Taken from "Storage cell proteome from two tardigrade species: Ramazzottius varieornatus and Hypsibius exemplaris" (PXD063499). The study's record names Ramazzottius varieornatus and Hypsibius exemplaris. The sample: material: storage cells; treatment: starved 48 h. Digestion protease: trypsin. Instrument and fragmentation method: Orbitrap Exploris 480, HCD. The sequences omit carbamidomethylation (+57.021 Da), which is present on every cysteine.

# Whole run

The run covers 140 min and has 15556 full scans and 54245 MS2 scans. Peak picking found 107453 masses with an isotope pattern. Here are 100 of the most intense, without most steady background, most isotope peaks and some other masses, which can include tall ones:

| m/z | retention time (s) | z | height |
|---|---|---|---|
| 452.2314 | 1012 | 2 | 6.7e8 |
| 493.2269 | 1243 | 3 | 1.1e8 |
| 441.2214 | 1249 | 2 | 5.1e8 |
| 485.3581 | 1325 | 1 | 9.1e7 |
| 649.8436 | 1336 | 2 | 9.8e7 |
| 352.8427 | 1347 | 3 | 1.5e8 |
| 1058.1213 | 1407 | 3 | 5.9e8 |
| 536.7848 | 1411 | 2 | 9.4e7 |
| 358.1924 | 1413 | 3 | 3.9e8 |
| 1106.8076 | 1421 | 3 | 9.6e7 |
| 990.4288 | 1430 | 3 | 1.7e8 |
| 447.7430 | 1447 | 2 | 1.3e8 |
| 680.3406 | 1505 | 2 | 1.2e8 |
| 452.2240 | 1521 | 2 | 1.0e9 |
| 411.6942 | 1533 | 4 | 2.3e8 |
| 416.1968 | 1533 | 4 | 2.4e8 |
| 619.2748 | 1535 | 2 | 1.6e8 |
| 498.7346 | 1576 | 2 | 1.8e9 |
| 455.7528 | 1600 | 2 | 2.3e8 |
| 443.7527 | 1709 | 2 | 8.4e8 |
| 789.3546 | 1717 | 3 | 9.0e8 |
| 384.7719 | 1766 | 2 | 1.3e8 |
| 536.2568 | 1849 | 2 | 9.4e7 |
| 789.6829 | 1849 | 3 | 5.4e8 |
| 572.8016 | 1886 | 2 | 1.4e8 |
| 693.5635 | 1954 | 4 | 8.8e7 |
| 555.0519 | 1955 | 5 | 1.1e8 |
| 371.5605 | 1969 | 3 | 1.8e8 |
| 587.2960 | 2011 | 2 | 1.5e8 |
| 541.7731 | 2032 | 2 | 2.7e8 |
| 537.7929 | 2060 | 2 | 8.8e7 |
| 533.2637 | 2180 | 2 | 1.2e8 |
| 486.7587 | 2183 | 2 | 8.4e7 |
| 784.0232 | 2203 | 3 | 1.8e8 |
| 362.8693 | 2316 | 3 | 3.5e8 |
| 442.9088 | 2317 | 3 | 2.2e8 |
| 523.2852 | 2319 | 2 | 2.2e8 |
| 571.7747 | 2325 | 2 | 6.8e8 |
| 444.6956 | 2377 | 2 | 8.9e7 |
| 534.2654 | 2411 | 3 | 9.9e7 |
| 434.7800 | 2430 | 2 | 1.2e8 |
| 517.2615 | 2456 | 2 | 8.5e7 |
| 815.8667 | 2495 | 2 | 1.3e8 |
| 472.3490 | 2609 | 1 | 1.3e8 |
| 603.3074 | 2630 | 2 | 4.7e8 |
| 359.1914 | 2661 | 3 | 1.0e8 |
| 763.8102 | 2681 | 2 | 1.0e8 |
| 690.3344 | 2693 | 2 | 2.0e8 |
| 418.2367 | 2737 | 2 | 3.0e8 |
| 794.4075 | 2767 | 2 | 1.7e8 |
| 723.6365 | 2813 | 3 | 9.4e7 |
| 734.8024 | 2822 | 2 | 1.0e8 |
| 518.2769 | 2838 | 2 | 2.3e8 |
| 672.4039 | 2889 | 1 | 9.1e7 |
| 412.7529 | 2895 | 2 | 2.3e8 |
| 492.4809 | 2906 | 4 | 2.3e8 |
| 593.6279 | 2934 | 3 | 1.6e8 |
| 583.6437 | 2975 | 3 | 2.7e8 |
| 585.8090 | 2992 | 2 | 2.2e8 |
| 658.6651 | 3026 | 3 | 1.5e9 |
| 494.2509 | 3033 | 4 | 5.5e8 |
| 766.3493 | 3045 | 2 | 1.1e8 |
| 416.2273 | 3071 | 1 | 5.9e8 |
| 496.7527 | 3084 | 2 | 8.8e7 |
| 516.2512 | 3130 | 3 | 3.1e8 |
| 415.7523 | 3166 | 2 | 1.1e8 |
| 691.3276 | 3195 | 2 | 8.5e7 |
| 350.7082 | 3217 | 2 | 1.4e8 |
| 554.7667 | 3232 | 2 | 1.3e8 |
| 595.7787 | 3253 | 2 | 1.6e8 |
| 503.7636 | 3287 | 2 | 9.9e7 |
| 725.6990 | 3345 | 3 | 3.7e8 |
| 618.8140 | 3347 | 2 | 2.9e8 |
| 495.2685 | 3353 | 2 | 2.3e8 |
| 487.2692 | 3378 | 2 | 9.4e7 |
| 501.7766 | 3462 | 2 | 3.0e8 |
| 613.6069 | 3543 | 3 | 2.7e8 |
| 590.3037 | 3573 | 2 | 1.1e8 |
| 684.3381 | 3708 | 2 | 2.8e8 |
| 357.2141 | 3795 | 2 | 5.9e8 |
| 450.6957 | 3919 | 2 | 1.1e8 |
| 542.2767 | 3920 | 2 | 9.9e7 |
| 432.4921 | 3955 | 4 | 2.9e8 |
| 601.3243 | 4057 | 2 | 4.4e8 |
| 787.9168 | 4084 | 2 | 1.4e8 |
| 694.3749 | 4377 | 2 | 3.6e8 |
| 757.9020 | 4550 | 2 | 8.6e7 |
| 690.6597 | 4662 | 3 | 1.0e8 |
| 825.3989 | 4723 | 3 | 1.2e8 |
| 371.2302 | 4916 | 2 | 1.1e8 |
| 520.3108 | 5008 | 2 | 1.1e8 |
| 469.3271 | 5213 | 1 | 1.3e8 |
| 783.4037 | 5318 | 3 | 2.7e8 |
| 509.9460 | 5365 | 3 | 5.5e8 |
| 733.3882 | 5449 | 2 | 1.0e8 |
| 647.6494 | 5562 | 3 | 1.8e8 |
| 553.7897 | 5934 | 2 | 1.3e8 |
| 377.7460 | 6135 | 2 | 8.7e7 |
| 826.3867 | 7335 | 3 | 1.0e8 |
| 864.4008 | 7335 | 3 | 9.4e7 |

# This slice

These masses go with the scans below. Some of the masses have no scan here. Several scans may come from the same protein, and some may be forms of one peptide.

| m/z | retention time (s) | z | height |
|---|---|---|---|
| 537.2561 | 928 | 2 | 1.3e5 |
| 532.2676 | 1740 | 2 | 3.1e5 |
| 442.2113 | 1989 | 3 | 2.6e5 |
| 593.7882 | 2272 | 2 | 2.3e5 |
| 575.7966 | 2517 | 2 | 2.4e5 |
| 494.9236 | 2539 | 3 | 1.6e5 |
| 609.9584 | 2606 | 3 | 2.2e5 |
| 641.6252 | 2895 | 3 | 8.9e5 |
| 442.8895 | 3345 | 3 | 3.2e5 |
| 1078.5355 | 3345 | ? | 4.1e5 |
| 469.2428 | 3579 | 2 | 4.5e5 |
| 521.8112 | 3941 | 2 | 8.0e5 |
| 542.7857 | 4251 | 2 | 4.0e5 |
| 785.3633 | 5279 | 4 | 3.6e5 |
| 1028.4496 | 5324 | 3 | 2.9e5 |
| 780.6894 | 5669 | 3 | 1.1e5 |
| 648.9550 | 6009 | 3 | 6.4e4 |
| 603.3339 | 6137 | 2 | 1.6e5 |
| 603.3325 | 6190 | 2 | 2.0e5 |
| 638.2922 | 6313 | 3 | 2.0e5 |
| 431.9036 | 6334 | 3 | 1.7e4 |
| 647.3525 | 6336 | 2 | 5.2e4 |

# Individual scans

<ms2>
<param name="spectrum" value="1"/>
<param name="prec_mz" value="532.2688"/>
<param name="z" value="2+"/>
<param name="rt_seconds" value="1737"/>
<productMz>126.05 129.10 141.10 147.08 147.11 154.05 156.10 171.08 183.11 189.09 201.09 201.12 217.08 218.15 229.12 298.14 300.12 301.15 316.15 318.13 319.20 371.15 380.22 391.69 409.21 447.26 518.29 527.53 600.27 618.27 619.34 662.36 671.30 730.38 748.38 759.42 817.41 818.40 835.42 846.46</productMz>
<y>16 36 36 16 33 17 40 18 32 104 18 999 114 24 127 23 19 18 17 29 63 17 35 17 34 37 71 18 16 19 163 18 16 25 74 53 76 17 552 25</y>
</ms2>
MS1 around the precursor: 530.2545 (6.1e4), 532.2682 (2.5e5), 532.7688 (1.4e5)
Assignments:
129.10 y1-H2O
147.11 y1
189.09 internal-SE-CO
201.12 a2
217.08 internal-SE
218.15 y2
229.12 b2
298.14 b3-H2O
300.12 internal-SET-H2O
301.15 internal-TAQ
316.15 b3
318.13 internal-SET
319.20 y3
409.21 y8-H2O²⁺
447.26 y4
518.29 y5
619.34 y6
748.38 y7
817.41 y8-H2O
835.42 y8
ID: DISETAQTAK
ID confidence: confident

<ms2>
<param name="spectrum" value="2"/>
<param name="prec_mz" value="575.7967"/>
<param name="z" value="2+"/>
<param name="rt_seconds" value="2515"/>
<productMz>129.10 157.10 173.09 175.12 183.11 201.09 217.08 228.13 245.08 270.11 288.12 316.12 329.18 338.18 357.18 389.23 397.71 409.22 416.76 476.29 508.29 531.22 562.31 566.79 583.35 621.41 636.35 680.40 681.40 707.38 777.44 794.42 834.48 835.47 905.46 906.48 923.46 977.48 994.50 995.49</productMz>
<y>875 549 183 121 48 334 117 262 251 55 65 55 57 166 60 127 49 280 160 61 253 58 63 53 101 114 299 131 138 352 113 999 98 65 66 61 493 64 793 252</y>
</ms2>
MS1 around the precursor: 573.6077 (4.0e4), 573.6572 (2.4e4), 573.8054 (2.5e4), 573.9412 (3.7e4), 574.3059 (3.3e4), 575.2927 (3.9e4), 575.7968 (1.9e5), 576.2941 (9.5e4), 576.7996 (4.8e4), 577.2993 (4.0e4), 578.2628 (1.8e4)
Assignments:
129.10 a2
157.10 b2
173.09 internal-AE-CO
175.12 y1
201.09 internal-AE
217.08 internal-ES
228.13 b3
270.11 internal-AES-H2O
288.12 internal-AES
329.18 a4
338.18 y2
357.18 b4
397.71 y7²⁺
409.22 y3
508.29 y4
566.79 precursor-H2O²⁺
636.35 y5
707.38 y6
794.42 y7
923.46 y8
977.48 y9-NH3
994.50 y9
ID: GVAESAQVAYR
ID confidence: confident

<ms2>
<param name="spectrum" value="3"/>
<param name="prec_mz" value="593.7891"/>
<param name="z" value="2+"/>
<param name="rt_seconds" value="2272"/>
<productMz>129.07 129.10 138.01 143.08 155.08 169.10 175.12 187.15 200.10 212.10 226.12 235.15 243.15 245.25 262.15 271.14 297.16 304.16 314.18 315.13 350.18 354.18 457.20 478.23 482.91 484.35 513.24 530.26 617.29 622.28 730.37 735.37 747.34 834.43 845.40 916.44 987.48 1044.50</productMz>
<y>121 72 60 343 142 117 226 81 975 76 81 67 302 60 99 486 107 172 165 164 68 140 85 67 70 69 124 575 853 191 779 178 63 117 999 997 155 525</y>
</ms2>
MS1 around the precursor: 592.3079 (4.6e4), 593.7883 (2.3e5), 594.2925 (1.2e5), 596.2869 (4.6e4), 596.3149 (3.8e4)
Assignments:
129.07 internal-AG
143.08 b2
175.12 y1
200.10 b3
243.15 a4
271.14 b4
304.16 y2
315.13 internal-GAAD
457.20 b6
530.26 y4
617.29 y5
730.37 y6
845.40 y7
916.44 y8
987.48 y9
1044.50 y10
ID: AAGAADLSPEER
ID confidence: confident

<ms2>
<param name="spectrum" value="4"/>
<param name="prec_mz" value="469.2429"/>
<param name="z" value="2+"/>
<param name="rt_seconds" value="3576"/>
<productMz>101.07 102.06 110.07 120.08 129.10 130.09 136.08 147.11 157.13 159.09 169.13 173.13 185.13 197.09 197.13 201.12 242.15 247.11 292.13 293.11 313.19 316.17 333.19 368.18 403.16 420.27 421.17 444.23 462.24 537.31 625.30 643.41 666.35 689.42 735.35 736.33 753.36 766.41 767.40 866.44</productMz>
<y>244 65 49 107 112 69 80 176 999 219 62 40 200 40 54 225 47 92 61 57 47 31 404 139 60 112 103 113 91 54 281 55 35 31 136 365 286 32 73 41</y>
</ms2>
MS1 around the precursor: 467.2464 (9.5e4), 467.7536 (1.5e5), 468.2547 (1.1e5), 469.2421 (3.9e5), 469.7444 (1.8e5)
Assignments:
101.07 Q immonium
102.06 E immonium
129.10 y1-H2O
130.09 y1-NH3
136.08 Y immonium
147.11 y1
157.13 a2
159.09 W immonium
185.13 b2
242.15 internal-LQ
292.13 internal-QY
293.11 internal-YE
313.19 b3
316.17 y2-NH3
333.19 y2
368.18 y5-H2O²⁺
403.16 internal-QYE-H2O
421.17 internal-QYE
444.23 y3-H2O
462.24 y3
625.30 y4
735.35 y5-H2O
736.33 y5-NH3
753.36 y5
866.44 y6
ID: ALQYEWK
ID confidence: confident

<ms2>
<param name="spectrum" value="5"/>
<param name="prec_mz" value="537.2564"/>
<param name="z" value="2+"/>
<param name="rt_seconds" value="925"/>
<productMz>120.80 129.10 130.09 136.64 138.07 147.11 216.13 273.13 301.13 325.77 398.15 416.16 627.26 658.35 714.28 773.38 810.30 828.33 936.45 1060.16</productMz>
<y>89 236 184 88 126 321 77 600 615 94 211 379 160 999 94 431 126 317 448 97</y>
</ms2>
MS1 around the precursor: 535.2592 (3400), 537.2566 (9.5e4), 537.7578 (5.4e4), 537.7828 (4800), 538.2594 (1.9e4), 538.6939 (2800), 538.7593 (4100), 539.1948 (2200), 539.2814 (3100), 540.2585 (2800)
Assignments:
129.10 y1-H2O
130.09 y1-NH3
147.11 y1
273.13 a2
301.13 b2
398.15 b3-H2O
416.16 b3
627.26 b5
658.35 y6
714.28 b6
773.38 y7
828.33 b7
936.45 y8
ID: HYDPNSNVK
ID confidence: confident

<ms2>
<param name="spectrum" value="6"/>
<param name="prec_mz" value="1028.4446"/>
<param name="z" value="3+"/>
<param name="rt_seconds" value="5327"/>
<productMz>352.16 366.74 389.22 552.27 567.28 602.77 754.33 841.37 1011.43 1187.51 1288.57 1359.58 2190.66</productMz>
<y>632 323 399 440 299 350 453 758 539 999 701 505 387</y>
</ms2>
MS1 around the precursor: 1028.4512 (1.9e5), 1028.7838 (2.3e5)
Assignments:
352.16 b3
389.22 y3
552.27 y4
754.33 y6
841.37 y7
1011.43 y9-H2O
1187.51 y11
1288.57 y12
1359.58 y13
ID: GFFYN[Deamidated]M[Oxidation]YPEVTTEQATGTSTSSDYNQK
ID confidence: possible
Not ruled out: GFFYNM[Oxidation]YPEVTTEQATGTSTSSDYNQK picked at isotope +1 (unlikely); GFFYNM[Oxidation]YPEVTTEQ[Deamidated]ATGTSTSSDYNQK (unlikely)

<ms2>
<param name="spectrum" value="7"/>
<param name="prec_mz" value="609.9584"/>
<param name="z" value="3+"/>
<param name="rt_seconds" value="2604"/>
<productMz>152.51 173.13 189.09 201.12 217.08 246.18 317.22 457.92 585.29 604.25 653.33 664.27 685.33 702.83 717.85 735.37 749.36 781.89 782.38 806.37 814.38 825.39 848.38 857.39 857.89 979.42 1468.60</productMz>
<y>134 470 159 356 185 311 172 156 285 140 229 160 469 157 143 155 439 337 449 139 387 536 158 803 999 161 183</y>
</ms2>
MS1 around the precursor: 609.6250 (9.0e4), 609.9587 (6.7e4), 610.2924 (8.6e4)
Assignments:
173.13 a2
189.09 internal-SE-CO
201.12 b2
217.08 internal-SE
246.18 y2
317.22 y3
585.29 y10²⁺
653.33 y12-CH4SO²⁺
685.33 y12²⁺
735.37 y7
749.36 y13²⁺
825.39 y15-CH4SO²⁺
848.38 y15-H2O²⁺
857.39 y15²⁺
857.89 y15²⁺+i
ID: LSEQAERYDEM[Oxidation]AAAVK picked at isotope +1
ID confidence: confident

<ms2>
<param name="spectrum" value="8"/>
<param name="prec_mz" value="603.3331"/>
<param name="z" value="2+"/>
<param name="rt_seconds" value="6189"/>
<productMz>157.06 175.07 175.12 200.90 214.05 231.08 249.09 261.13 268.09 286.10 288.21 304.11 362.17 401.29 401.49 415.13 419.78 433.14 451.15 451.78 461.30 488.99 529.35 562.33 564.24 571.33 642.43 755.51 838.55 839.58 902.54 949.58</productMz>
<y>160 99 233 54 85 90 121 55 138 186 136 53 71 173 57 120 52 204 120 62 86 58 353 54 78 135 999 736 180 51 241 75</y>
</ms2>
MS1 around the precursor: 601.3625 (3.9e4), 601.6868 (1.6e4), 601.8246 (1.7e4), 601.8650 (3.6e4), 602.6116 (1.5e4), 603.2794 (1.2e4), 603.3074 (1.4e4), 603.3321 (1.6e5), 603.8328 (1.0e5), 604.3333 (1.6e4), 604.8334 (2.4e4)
Assignments:
175.07 a2
175.12 y1
231.08 internal-TM[Oxidation]-H2O
249.09 internal-TM[Oxidation]
261.13 internal-M[Oxidation]I
286.10 b3-H2O
288.21 y2
304.11 b3
362.17 internal-TM[Oxidation]I
401.29 y3
419.78 y7-CH4SO²⁺
433.14 b4-H2O
451.15 b4
451.78 y7²⁺
529.35 y4
564.24 b5
571.33 precursor-CH4SO²⁺
642.43 y5
755.51 y6
838.55 y7-CH4SO
902.54 y7
ID: DSTM[Oxidation]ILQLLR
ID confidence: confident

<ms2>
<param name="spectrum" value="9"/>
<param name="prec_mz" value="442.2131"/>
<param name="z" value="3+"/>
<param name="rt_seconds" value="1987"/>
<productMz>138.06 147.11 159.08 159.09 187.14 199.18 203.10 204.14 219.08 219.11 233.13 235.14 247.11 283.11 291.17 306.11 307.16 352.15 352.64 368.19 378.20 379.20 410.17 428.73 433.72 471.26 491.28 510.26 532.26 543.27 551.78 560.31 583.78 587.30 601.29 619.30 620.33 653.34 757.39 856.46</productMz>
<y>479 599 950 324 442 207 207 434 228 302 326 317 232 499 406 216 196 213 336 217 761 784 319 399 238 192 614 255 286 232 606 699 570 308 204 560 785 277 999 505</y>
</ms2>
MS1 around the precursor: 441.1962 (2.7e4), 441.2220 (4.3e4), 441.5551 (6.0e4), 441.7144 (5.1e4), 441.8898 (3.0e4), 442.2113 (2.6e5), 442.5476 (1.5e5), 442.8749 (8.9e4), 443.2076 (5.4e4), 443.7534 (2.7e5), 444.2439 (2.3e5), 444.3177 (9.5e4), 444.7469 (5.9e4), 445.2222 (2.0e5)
Assignments:
147.11 y1
159.08 b2
204.14 y2
219.08 internal-AM[Oxidation]
291.17 y3
306.11 b3
378.20 y4
379.20 y7²⁺
410.17 internal-M[Oxidation]YV
428.73 y8²⁺
491.28 y5
510.26 y9²⁺
551.78 y10-CH4SO²⁺
583.78 y10²⁺
587.30 y11-CH4SO²⁺
619.30 y11²⁺
620.33 y6
757.39 y7
856.46 y8
ID: SAM[Oxidation]YVHELSSGK
ID confidence: confident

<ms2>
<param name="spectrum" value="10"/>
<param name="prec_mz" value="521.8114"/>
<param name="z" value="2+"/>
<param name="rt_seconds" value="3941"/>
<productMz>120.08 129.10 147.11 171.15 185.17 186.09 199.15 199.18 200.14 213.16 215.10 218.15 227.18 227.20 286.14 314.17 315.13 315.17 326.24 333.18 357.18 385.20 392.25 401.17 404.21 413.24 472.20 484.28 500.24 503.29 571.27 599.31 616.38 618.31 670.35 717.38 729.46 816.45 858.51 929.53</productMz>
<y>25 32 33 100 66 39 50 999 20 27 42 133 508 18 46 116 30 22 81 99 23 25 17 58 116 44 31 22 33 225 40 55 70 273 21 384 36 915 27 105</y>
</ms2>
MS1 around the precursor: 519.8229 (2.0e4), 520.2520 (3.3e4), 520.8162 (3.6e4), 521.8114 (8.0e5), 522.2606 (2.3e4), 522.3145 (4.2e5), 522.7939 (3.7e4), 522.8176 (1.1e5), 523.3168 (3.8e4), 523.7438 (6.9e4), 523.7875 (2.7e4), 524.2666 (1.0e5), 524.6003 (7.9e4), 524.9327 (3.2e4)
Assignments:
129.10 y1-H2O
147.11 y1
185.17 internal-IV-CO
199.18 a2
200.14 y2-H2O
213.16 internal-IV
215.10 internal-VD
218.15 y2
227.18 b2
286.14 internal-DVA
314.17 internal-VVD
326.24 b3
333.18 y3
357.18 internal-VADA
401.17 internal-DVAD
404.21 y4
413.24 internal-VVDV
503.29 y5
618.31 y6
717.38 y7
816.45 y8
929.53 y9
ID: IIVVDVADAK
ID confidence: confident

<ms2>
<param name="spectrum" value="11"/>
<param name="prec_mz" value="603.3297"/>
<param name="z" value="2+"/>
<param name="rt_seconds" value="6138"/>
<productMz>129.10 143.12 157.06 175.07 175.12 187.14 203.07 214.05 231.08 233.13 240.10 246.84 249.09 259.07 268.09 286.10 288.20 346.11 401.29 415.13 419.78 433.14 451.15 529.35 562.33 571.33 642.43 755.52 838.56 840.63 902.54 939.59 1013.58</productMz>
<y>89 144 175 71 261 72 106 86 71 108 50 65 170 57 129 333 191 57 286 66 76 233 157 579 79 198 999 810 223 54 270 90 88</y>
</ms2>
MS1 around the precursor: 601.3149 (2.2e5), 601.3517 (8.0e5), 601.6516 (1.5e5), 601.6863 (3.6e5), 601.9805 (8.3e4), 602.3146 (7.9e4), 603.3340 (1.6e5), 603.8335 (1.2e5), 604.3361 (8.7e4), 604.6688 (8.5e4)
Same precursor as scan 8. Shared peaks include that scan's b4, y1, y2, y3, y4, y5, y6 and y7.
Assignments:
175.07 a2
175.12 y1
203.07 b2
231.08 internal-TM[Oxidation]-H2O
249.09 internal-TM[Oxidation]
286.10 b3-H2O
288.20 y2
401.29 y3
433.14 b4-H2O
451.15 b4
529.35 y4
571.33 precursor-CH4SO²⁺
642.43 y5
755.52 y6
838.56 y7-CH4SO
902.54 y7
ID: DSTM[Oxidation]ILQLLR
ID confidence: confident

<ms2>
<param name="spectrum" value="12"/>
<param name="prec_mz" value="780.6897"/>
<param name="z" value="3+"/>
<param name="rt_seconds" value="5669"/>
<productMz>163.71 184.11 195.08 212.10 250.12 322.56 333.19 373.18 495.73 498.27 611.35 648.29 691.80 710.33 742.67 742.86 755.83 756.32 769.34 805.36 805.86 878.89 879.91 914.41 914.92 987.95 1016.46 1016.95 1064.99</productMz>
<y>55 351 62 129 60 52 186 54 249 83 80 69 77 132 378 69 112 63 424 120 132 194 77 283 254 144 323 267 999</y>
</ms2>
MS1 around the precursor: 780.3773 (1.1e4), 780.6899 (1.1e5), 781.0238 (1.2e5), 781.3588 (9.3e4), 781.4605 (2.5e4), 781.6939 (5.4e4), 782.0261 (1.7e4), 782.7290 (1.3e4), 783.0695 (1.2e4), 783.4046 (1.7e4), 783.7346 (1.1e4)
Assignments:
184.11 a2
195.08 b2-NH3
212.10 b2
333.19 y3
495.73 y9²⁺
648.29 y6
710.33 y19³⁺
742.67 y20³⁺
755.83 y13²⁺
805.36 y14²⁺
805.86 y14²⁺+i
878.89 y15²⁺
914.41 y16²⁺
987.95 y17²⁺
1016.46 y18²⁺
1064.99 y19²⁺
ID: NPPGFAFVEFEDARDAEDASR
ID confidence: confident

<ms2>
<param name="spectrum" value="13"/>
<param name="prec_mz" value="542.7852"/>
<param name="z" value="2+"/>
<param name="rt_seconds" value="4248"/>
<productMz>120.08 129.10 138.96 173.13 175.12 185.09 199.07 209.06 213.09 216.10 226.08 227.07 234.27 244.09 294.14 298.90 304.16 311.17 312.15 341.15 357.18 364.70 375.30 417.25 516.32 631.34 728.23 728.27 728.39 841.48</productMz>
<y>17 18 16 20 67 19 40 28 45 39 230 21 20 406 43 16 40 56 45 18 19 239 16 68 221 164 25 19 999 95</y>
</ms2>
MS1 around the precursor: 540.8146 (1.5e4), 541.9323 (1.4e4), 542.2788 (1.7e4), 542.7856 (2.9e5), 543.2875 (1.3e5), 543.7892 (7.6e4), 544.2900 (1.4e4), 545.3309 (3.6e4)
Assignments:
175.12 y1
185.09 internal-PD-CO
213.09 internal-PD
216.10 a2
226.08 b2-H2O
227.07 b2-NH3
244.09 b2
304.16 y2
364.70 y6²⁺
417.25 y3
516.32 y4
631.34 y5
728.39 y6
841.48 y7
ID: ENLPDVLER
ID confidence: confident

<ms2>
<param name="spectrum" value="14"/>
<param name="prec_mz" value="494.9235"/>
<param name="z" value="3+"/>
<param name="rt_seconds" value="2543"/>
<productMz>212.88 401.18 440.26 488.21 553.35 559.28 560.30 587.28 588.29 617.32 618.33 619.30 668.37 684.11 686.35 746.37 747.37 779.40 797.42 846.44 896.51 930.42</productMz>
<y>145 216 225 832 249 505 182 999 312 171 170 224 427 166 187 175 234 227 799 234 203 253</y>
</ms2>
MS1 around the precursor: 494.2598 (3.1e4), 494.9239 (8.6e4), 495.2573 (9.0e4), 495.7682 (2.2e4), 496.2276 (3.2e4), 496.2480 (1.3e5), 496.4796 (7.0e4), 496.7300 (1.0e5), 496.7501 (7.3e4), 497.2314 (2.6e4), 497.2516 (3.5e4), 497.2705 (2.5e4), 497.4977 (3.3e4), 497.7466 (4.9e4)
Assignments:
401.18 b3
440.26 y4
488.21 b4
553.35 y5
559.28 a5
587.28 b5
619.30 b11²⁺
668.37 y6
686.35 b6
779.40 y7-H2O
797.42 y7
930.42 b8
ID: RDESVVEDLHGVK
ID confidence: confident

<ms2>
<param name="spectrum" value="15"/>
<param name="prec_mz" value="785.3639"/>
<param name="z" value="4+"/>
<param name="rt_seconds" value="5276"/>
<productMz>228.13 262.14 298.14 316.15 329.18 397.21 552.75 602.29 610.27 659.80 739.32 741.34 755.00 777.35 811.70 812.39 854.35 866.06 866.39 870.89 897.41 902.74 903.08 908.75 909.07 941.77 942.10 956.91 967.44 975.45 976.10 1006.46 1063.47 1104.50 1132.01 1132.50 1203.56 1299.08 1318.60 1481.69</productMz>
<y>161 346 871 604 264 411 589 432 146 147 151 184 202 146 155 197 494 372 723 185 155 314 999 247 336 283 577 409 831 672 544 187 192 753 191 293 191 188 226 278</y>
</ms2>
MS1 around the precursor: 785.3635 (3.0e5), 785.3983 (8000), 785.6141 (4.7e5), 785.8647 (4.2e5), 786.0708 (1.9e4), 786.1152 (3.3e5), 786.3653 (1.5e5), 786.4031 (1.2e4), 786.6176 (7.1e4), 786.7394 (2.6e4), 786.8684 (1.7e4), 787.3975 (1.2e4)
Assignments:
228.13 internal-VQ
262.14 y2
298.14 b3-H2O
316.15 b3
329.18 internal-TVQ
397.21 b4-H2O
552.75 y9²⁺
602.29 y10²⁺
610.27 y5
659.80 y11²⁺
739.32 y6
741.34 y12²⁺
755.00 y20³⁺
811.70 y22³⁺
854.35 y7
866.06 y23³⁺
866.39 y23³⁺+i
870.89 y15²⁺
908.75 y24³⁺
941.77 y25³⁺
942.10 y25³⁺+i
956.91 y17²⁺
967.44 y8
975.45 y26³⁺
1006.46 y18²⁺
1063.47 y19²⁺
1104.50 y9
1132.01 y20²⁺
1132.50 y20²⁺+i
1203.56 y10
1318.60 y11
ID: DVTVQYGLHNVGDSTAYDVHLDESNFDK
ID confidence: confident

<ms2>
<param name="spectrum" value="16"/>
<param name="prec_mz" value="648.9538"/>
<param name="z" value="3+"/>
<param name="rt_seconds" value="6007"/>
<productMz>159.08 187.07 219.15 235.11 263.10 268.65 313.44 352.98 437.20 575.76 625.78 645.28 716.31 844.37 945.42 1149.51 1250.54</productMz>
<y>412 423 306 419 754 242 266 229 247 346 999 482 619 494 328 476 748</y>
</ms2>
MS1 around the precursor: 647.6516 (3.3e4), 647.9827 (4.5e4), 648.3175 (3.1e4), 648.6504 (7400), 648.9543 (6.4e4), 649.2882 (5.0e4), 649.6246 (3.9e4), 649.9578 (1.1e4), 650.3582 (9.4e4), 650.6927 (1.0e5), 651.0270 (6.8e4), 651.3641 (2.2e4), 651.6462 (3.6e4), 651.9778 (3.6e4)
Assignments:
159.08 a2
187.07 b2
235.11 internal-DF-CO
263.10 internal-DF
625.78 y10²⁺
645.28 y4
716.31 y5
844.37 y6
945.42 y7
1149.51 y9
1250.54 y10
ID: ADFDFVTGFTQAHW[Dioxidation]DR
ID confidence: unlikely

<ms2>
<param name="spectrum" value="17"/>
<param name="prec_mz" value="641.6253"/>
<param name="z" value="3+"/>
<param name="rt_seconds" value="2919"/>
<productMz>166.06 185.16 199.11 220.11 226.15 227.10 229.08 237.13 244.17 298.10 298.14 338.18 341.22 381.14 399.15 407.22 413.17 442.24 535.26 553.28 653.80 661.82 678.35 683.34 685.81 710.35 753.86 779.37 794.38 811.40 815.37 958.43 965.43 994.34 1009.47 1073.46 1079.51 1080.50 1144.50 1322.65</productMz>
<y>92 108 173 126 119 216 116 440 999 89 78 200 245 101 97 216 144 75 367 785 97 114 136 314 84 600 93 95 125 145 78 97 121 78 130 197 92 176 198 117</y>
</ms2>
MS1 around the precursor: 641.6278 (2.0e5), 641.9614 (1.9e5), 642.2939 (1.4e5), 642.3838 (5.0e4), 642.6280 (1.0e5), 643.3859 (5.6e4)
Assignments:
199.11 internal-PE-CO
226.15 y2-H2O
227.10 internal-PE
237.13 b2
244.17 y2
298.14 internal-PEA
338.18 b3
407.22 y3
413.17 internal-PEAD
535.26 b5-H2O
553.28 b5
653.80 y11-CH4SO²⁺
683.34 y5
685.81 y11²⁺
779.37 b7
794.38 y6-NH3
811.40 y6
958.43 y7
965.43 b9
1009.47 y8-CH4SO
1073.46 y8
1080.50 y9-CH4SO
1144.50 y9
ID: VHTSQPEADM[Oxidation]QFEYPK
ID confidence: confident

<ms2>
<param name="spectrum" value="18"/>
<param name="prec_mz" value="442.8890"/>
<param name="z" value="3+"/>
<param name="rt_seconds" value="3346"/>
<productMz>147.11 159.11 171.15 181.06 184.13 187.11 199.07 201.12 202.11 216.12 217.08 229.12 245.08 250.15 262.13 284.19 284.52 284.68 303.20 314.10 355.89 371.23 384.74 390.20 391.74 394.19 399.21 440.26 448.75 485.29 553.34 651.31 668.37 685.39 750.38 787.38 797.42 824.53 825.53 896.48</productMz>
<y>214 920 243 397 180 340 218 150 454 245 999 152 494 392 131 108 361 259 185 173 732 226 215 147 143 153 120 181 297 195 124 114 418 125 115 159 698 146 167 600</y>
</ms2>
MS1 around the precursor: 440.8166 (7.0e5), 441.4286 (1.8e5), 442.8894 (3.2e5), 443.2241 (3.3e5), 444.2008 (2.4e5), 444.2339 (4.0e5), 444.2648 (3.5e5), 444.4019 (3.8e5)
Compared with scan 14, this peptide measures about 156.10 Da lighter. The peaks in common include that scan's y4, y5, y6 and y7. Moved by the same mass: scan 14's b3 to 245.08 (b2 here).
Assignments:
147.11 y1
217.08 a2
245.08 b2
303.20 y3
314.10 b3-H2O
390.20 y7-H2O²⁺
399.21 y7²⁺
440.26 y4
448.75 y8²⁺
553.34 y5
668.37 y6
797.42 y7
896.48 y8
ID: DESVVEDLHGVK
ID confidence: confident

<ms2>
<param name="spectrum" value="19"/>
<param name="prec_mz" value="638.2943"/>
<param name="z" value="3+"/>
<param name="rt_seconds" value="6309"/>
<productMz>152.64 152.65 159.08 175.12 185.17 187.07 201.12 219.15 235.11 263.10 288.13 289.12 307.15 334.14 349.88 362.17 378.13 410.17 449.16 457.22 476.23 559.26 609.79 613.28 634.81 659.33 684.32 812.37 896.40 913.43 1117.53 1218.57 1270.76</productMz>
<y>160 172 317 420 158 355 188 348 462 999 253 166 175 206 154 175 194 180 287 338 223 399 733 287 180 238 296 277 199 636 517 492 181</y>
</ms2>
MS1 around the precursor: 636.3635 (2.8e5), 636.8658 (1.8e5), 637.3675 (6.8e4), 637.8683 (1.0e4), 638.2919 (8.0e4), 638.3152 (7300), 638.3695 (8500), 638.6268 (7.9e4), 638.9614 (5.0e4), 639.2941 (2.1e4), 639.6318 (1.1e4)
Assignments:
159.08 a2
175.12 y1
187.07 b2
201.12 internal-VT
235.11 internal-DF-CO
263.10 internal-DF
307.15 y4²⁺
334.14 b3
362.17 internal-DFV
378.13 internal-DFD
449.16 b4
457.22 y7²⁺
476.23 y3
559.26 y9²⁺
609.79 y10²⁺
613.28 y4
659.33 y11²⁺
684.32 y5
812.37 y6
896.40 y7-NH3
913.43 y7
1117.53 y9
1218.57 y10
ID: ADFDFVTGFTQAHWDR
ID confidence: confident

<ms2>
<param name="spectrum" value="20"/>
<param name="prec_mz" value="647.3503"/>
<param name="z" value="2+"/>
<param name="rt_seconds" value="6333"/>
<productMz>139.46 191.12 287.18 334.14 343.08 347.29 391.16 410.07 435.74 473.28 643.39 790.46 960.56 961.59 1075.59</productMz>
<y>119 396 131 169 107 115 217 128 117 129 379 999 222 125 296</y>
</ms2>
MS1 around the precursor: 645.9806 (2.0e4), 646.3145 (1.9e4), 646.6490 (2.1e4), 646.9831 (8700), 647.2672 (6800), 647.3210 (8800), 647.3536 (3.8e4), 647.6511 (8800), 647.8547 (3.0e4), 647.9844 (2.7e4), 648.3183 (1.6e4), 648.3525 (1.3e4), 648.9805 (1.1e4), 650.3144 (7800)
Assignments:
191.12 a2
334.14 b3
391.16 b4
473.28 y4
643.39 y6
790.46 y7
960.56 y9
1075.59 y10
ID: AFDGIFAVANIR
ID confidence: confident

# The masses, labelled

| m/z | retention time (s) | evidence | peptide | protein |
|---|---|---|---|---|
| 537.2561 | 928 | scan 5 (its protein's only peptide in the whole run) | HYDPNSNVK | Protein kinase domain-containing protein (A0A1D1UGH4) (rests on one peptide) |
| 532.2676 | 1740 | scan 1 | DISETAQTAK | 14-3-3 domain-containing protein (A0A1D1URP4) |
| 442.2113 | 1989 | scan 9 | SAM[Oxidation]YVHELSSGK | Prolyl endopeptidase (A0A1D1VT69) |
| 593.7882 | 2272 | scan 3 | AAGAADLSPEER | 14-3-3 domain-containing protein (A0A1D1URP4) |
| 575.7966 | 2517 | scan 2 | GVAESAQVAYR | 14-3-3 domain-containing protein (A0A1D1URP4) |
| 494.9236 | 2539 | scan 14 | RDESVVEDLHGVK | Prolyl endopeptidase (A0A1D1VT69) |
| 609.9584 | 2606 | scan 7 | LSEQAERYDEM[Oxidation]AAAVK picked at isotope +1 | 14-3-3 domain-containing protein (A0A1D1URP4) |
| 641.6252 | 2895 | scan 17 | VHTSQPEADM[Oxidation]QFEYPK | Prolyl endopeptidase (A0A1D1VT69) |
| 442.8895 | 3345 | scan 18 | DESVVEDLHGVK | Prolyl endopeptidase (A0A1D1VT69) |
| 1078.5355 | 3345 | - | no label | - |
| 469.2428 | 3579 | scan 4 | ALQYEWK | Prolyl endopeptidase (A0A1D1VT69) |
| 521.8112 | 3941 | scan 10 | IIVVDVADAK | Prolyl endopeptidase (A0A1D1VT69) |
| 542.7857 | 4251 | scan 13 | ENLPDVLER | Prolyl endopeptidase (A0A1D1VT69) |
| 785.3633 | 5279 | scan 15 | DVTVQYGLHNVGDSTAYDVHLDESNFDK | Translocon-associated protein subunit beta (A0A1D1VEG2) |
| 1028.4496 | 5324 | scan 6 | GFFYN[Deamidated]M[Oxidation]YPEVTTEQATGTSTSSDYNQK (uncertain) | Prolyl endopeptidase (A0A1D1VT69) |
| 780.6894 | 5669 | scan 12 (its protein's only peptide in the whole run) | NPPGFAFVEFEDARDAEDASR | RRM domain-containing protein (A0A1D1UED3) (rests on one peptide) |
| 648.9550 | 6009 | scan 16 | ADFDFVTGFTQAHW[Dioxidation]DR (only a guess) | Translocon-associated protein subunit beta (A0A1D1VEG2), if the peptide is right |
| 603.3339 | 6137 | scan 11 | DSTM[Oxidation]ILQLLR | 14-3-3 domain-containing protein (A0A1D1URP4) |
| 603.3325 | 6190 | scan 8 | DSTM[Oxidation]ILQLLR | 14-3-3 domain-containing protein (A0A1D1URP4) |
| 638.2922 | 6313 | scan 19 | ADFDFVTGFTQAHWDR | Translocon-associated protein subunit beta (A0A1D1VEG2) |
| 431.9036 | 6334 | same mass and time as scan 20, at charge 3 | AFDGIFAVANIR | Prolyl endopeptidase (A0A1D1VT69) |
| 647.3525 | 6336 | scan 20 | AFDGIFAVANIR | Prolyl endopeptidase (A0A1D1VT69) |

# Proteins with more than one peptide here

- Scans 1, 2, 3, 7, 8 and 11: 5 peptides of 14-3-3 domain-containing protein (RvY_03505-1, A0A1D1URP4). These scans cover residues 15-30, 35-46, 159-168, 170-180 and 243-252 of its 274 residues.
- Scans 4, 6, 9, 10, 13, 14, 17, 18 and 20: 9 peptides of Prolyl endopeptidase (RvY_13822-1, A0A1D1VT69). These scans cover residues 74-89, 92-104, 244-252, 266-292, 396-405, 442-453, 577-588 and 785-791 of its 795 residues.
- Scans 15 and 19: 2 peptides of Translocon-associated protein subunit beta (RvY_10211-1, A0A1D1VEG2). These scans cover residues 43-86 of its 191 residues. Scan 16 may belong here too.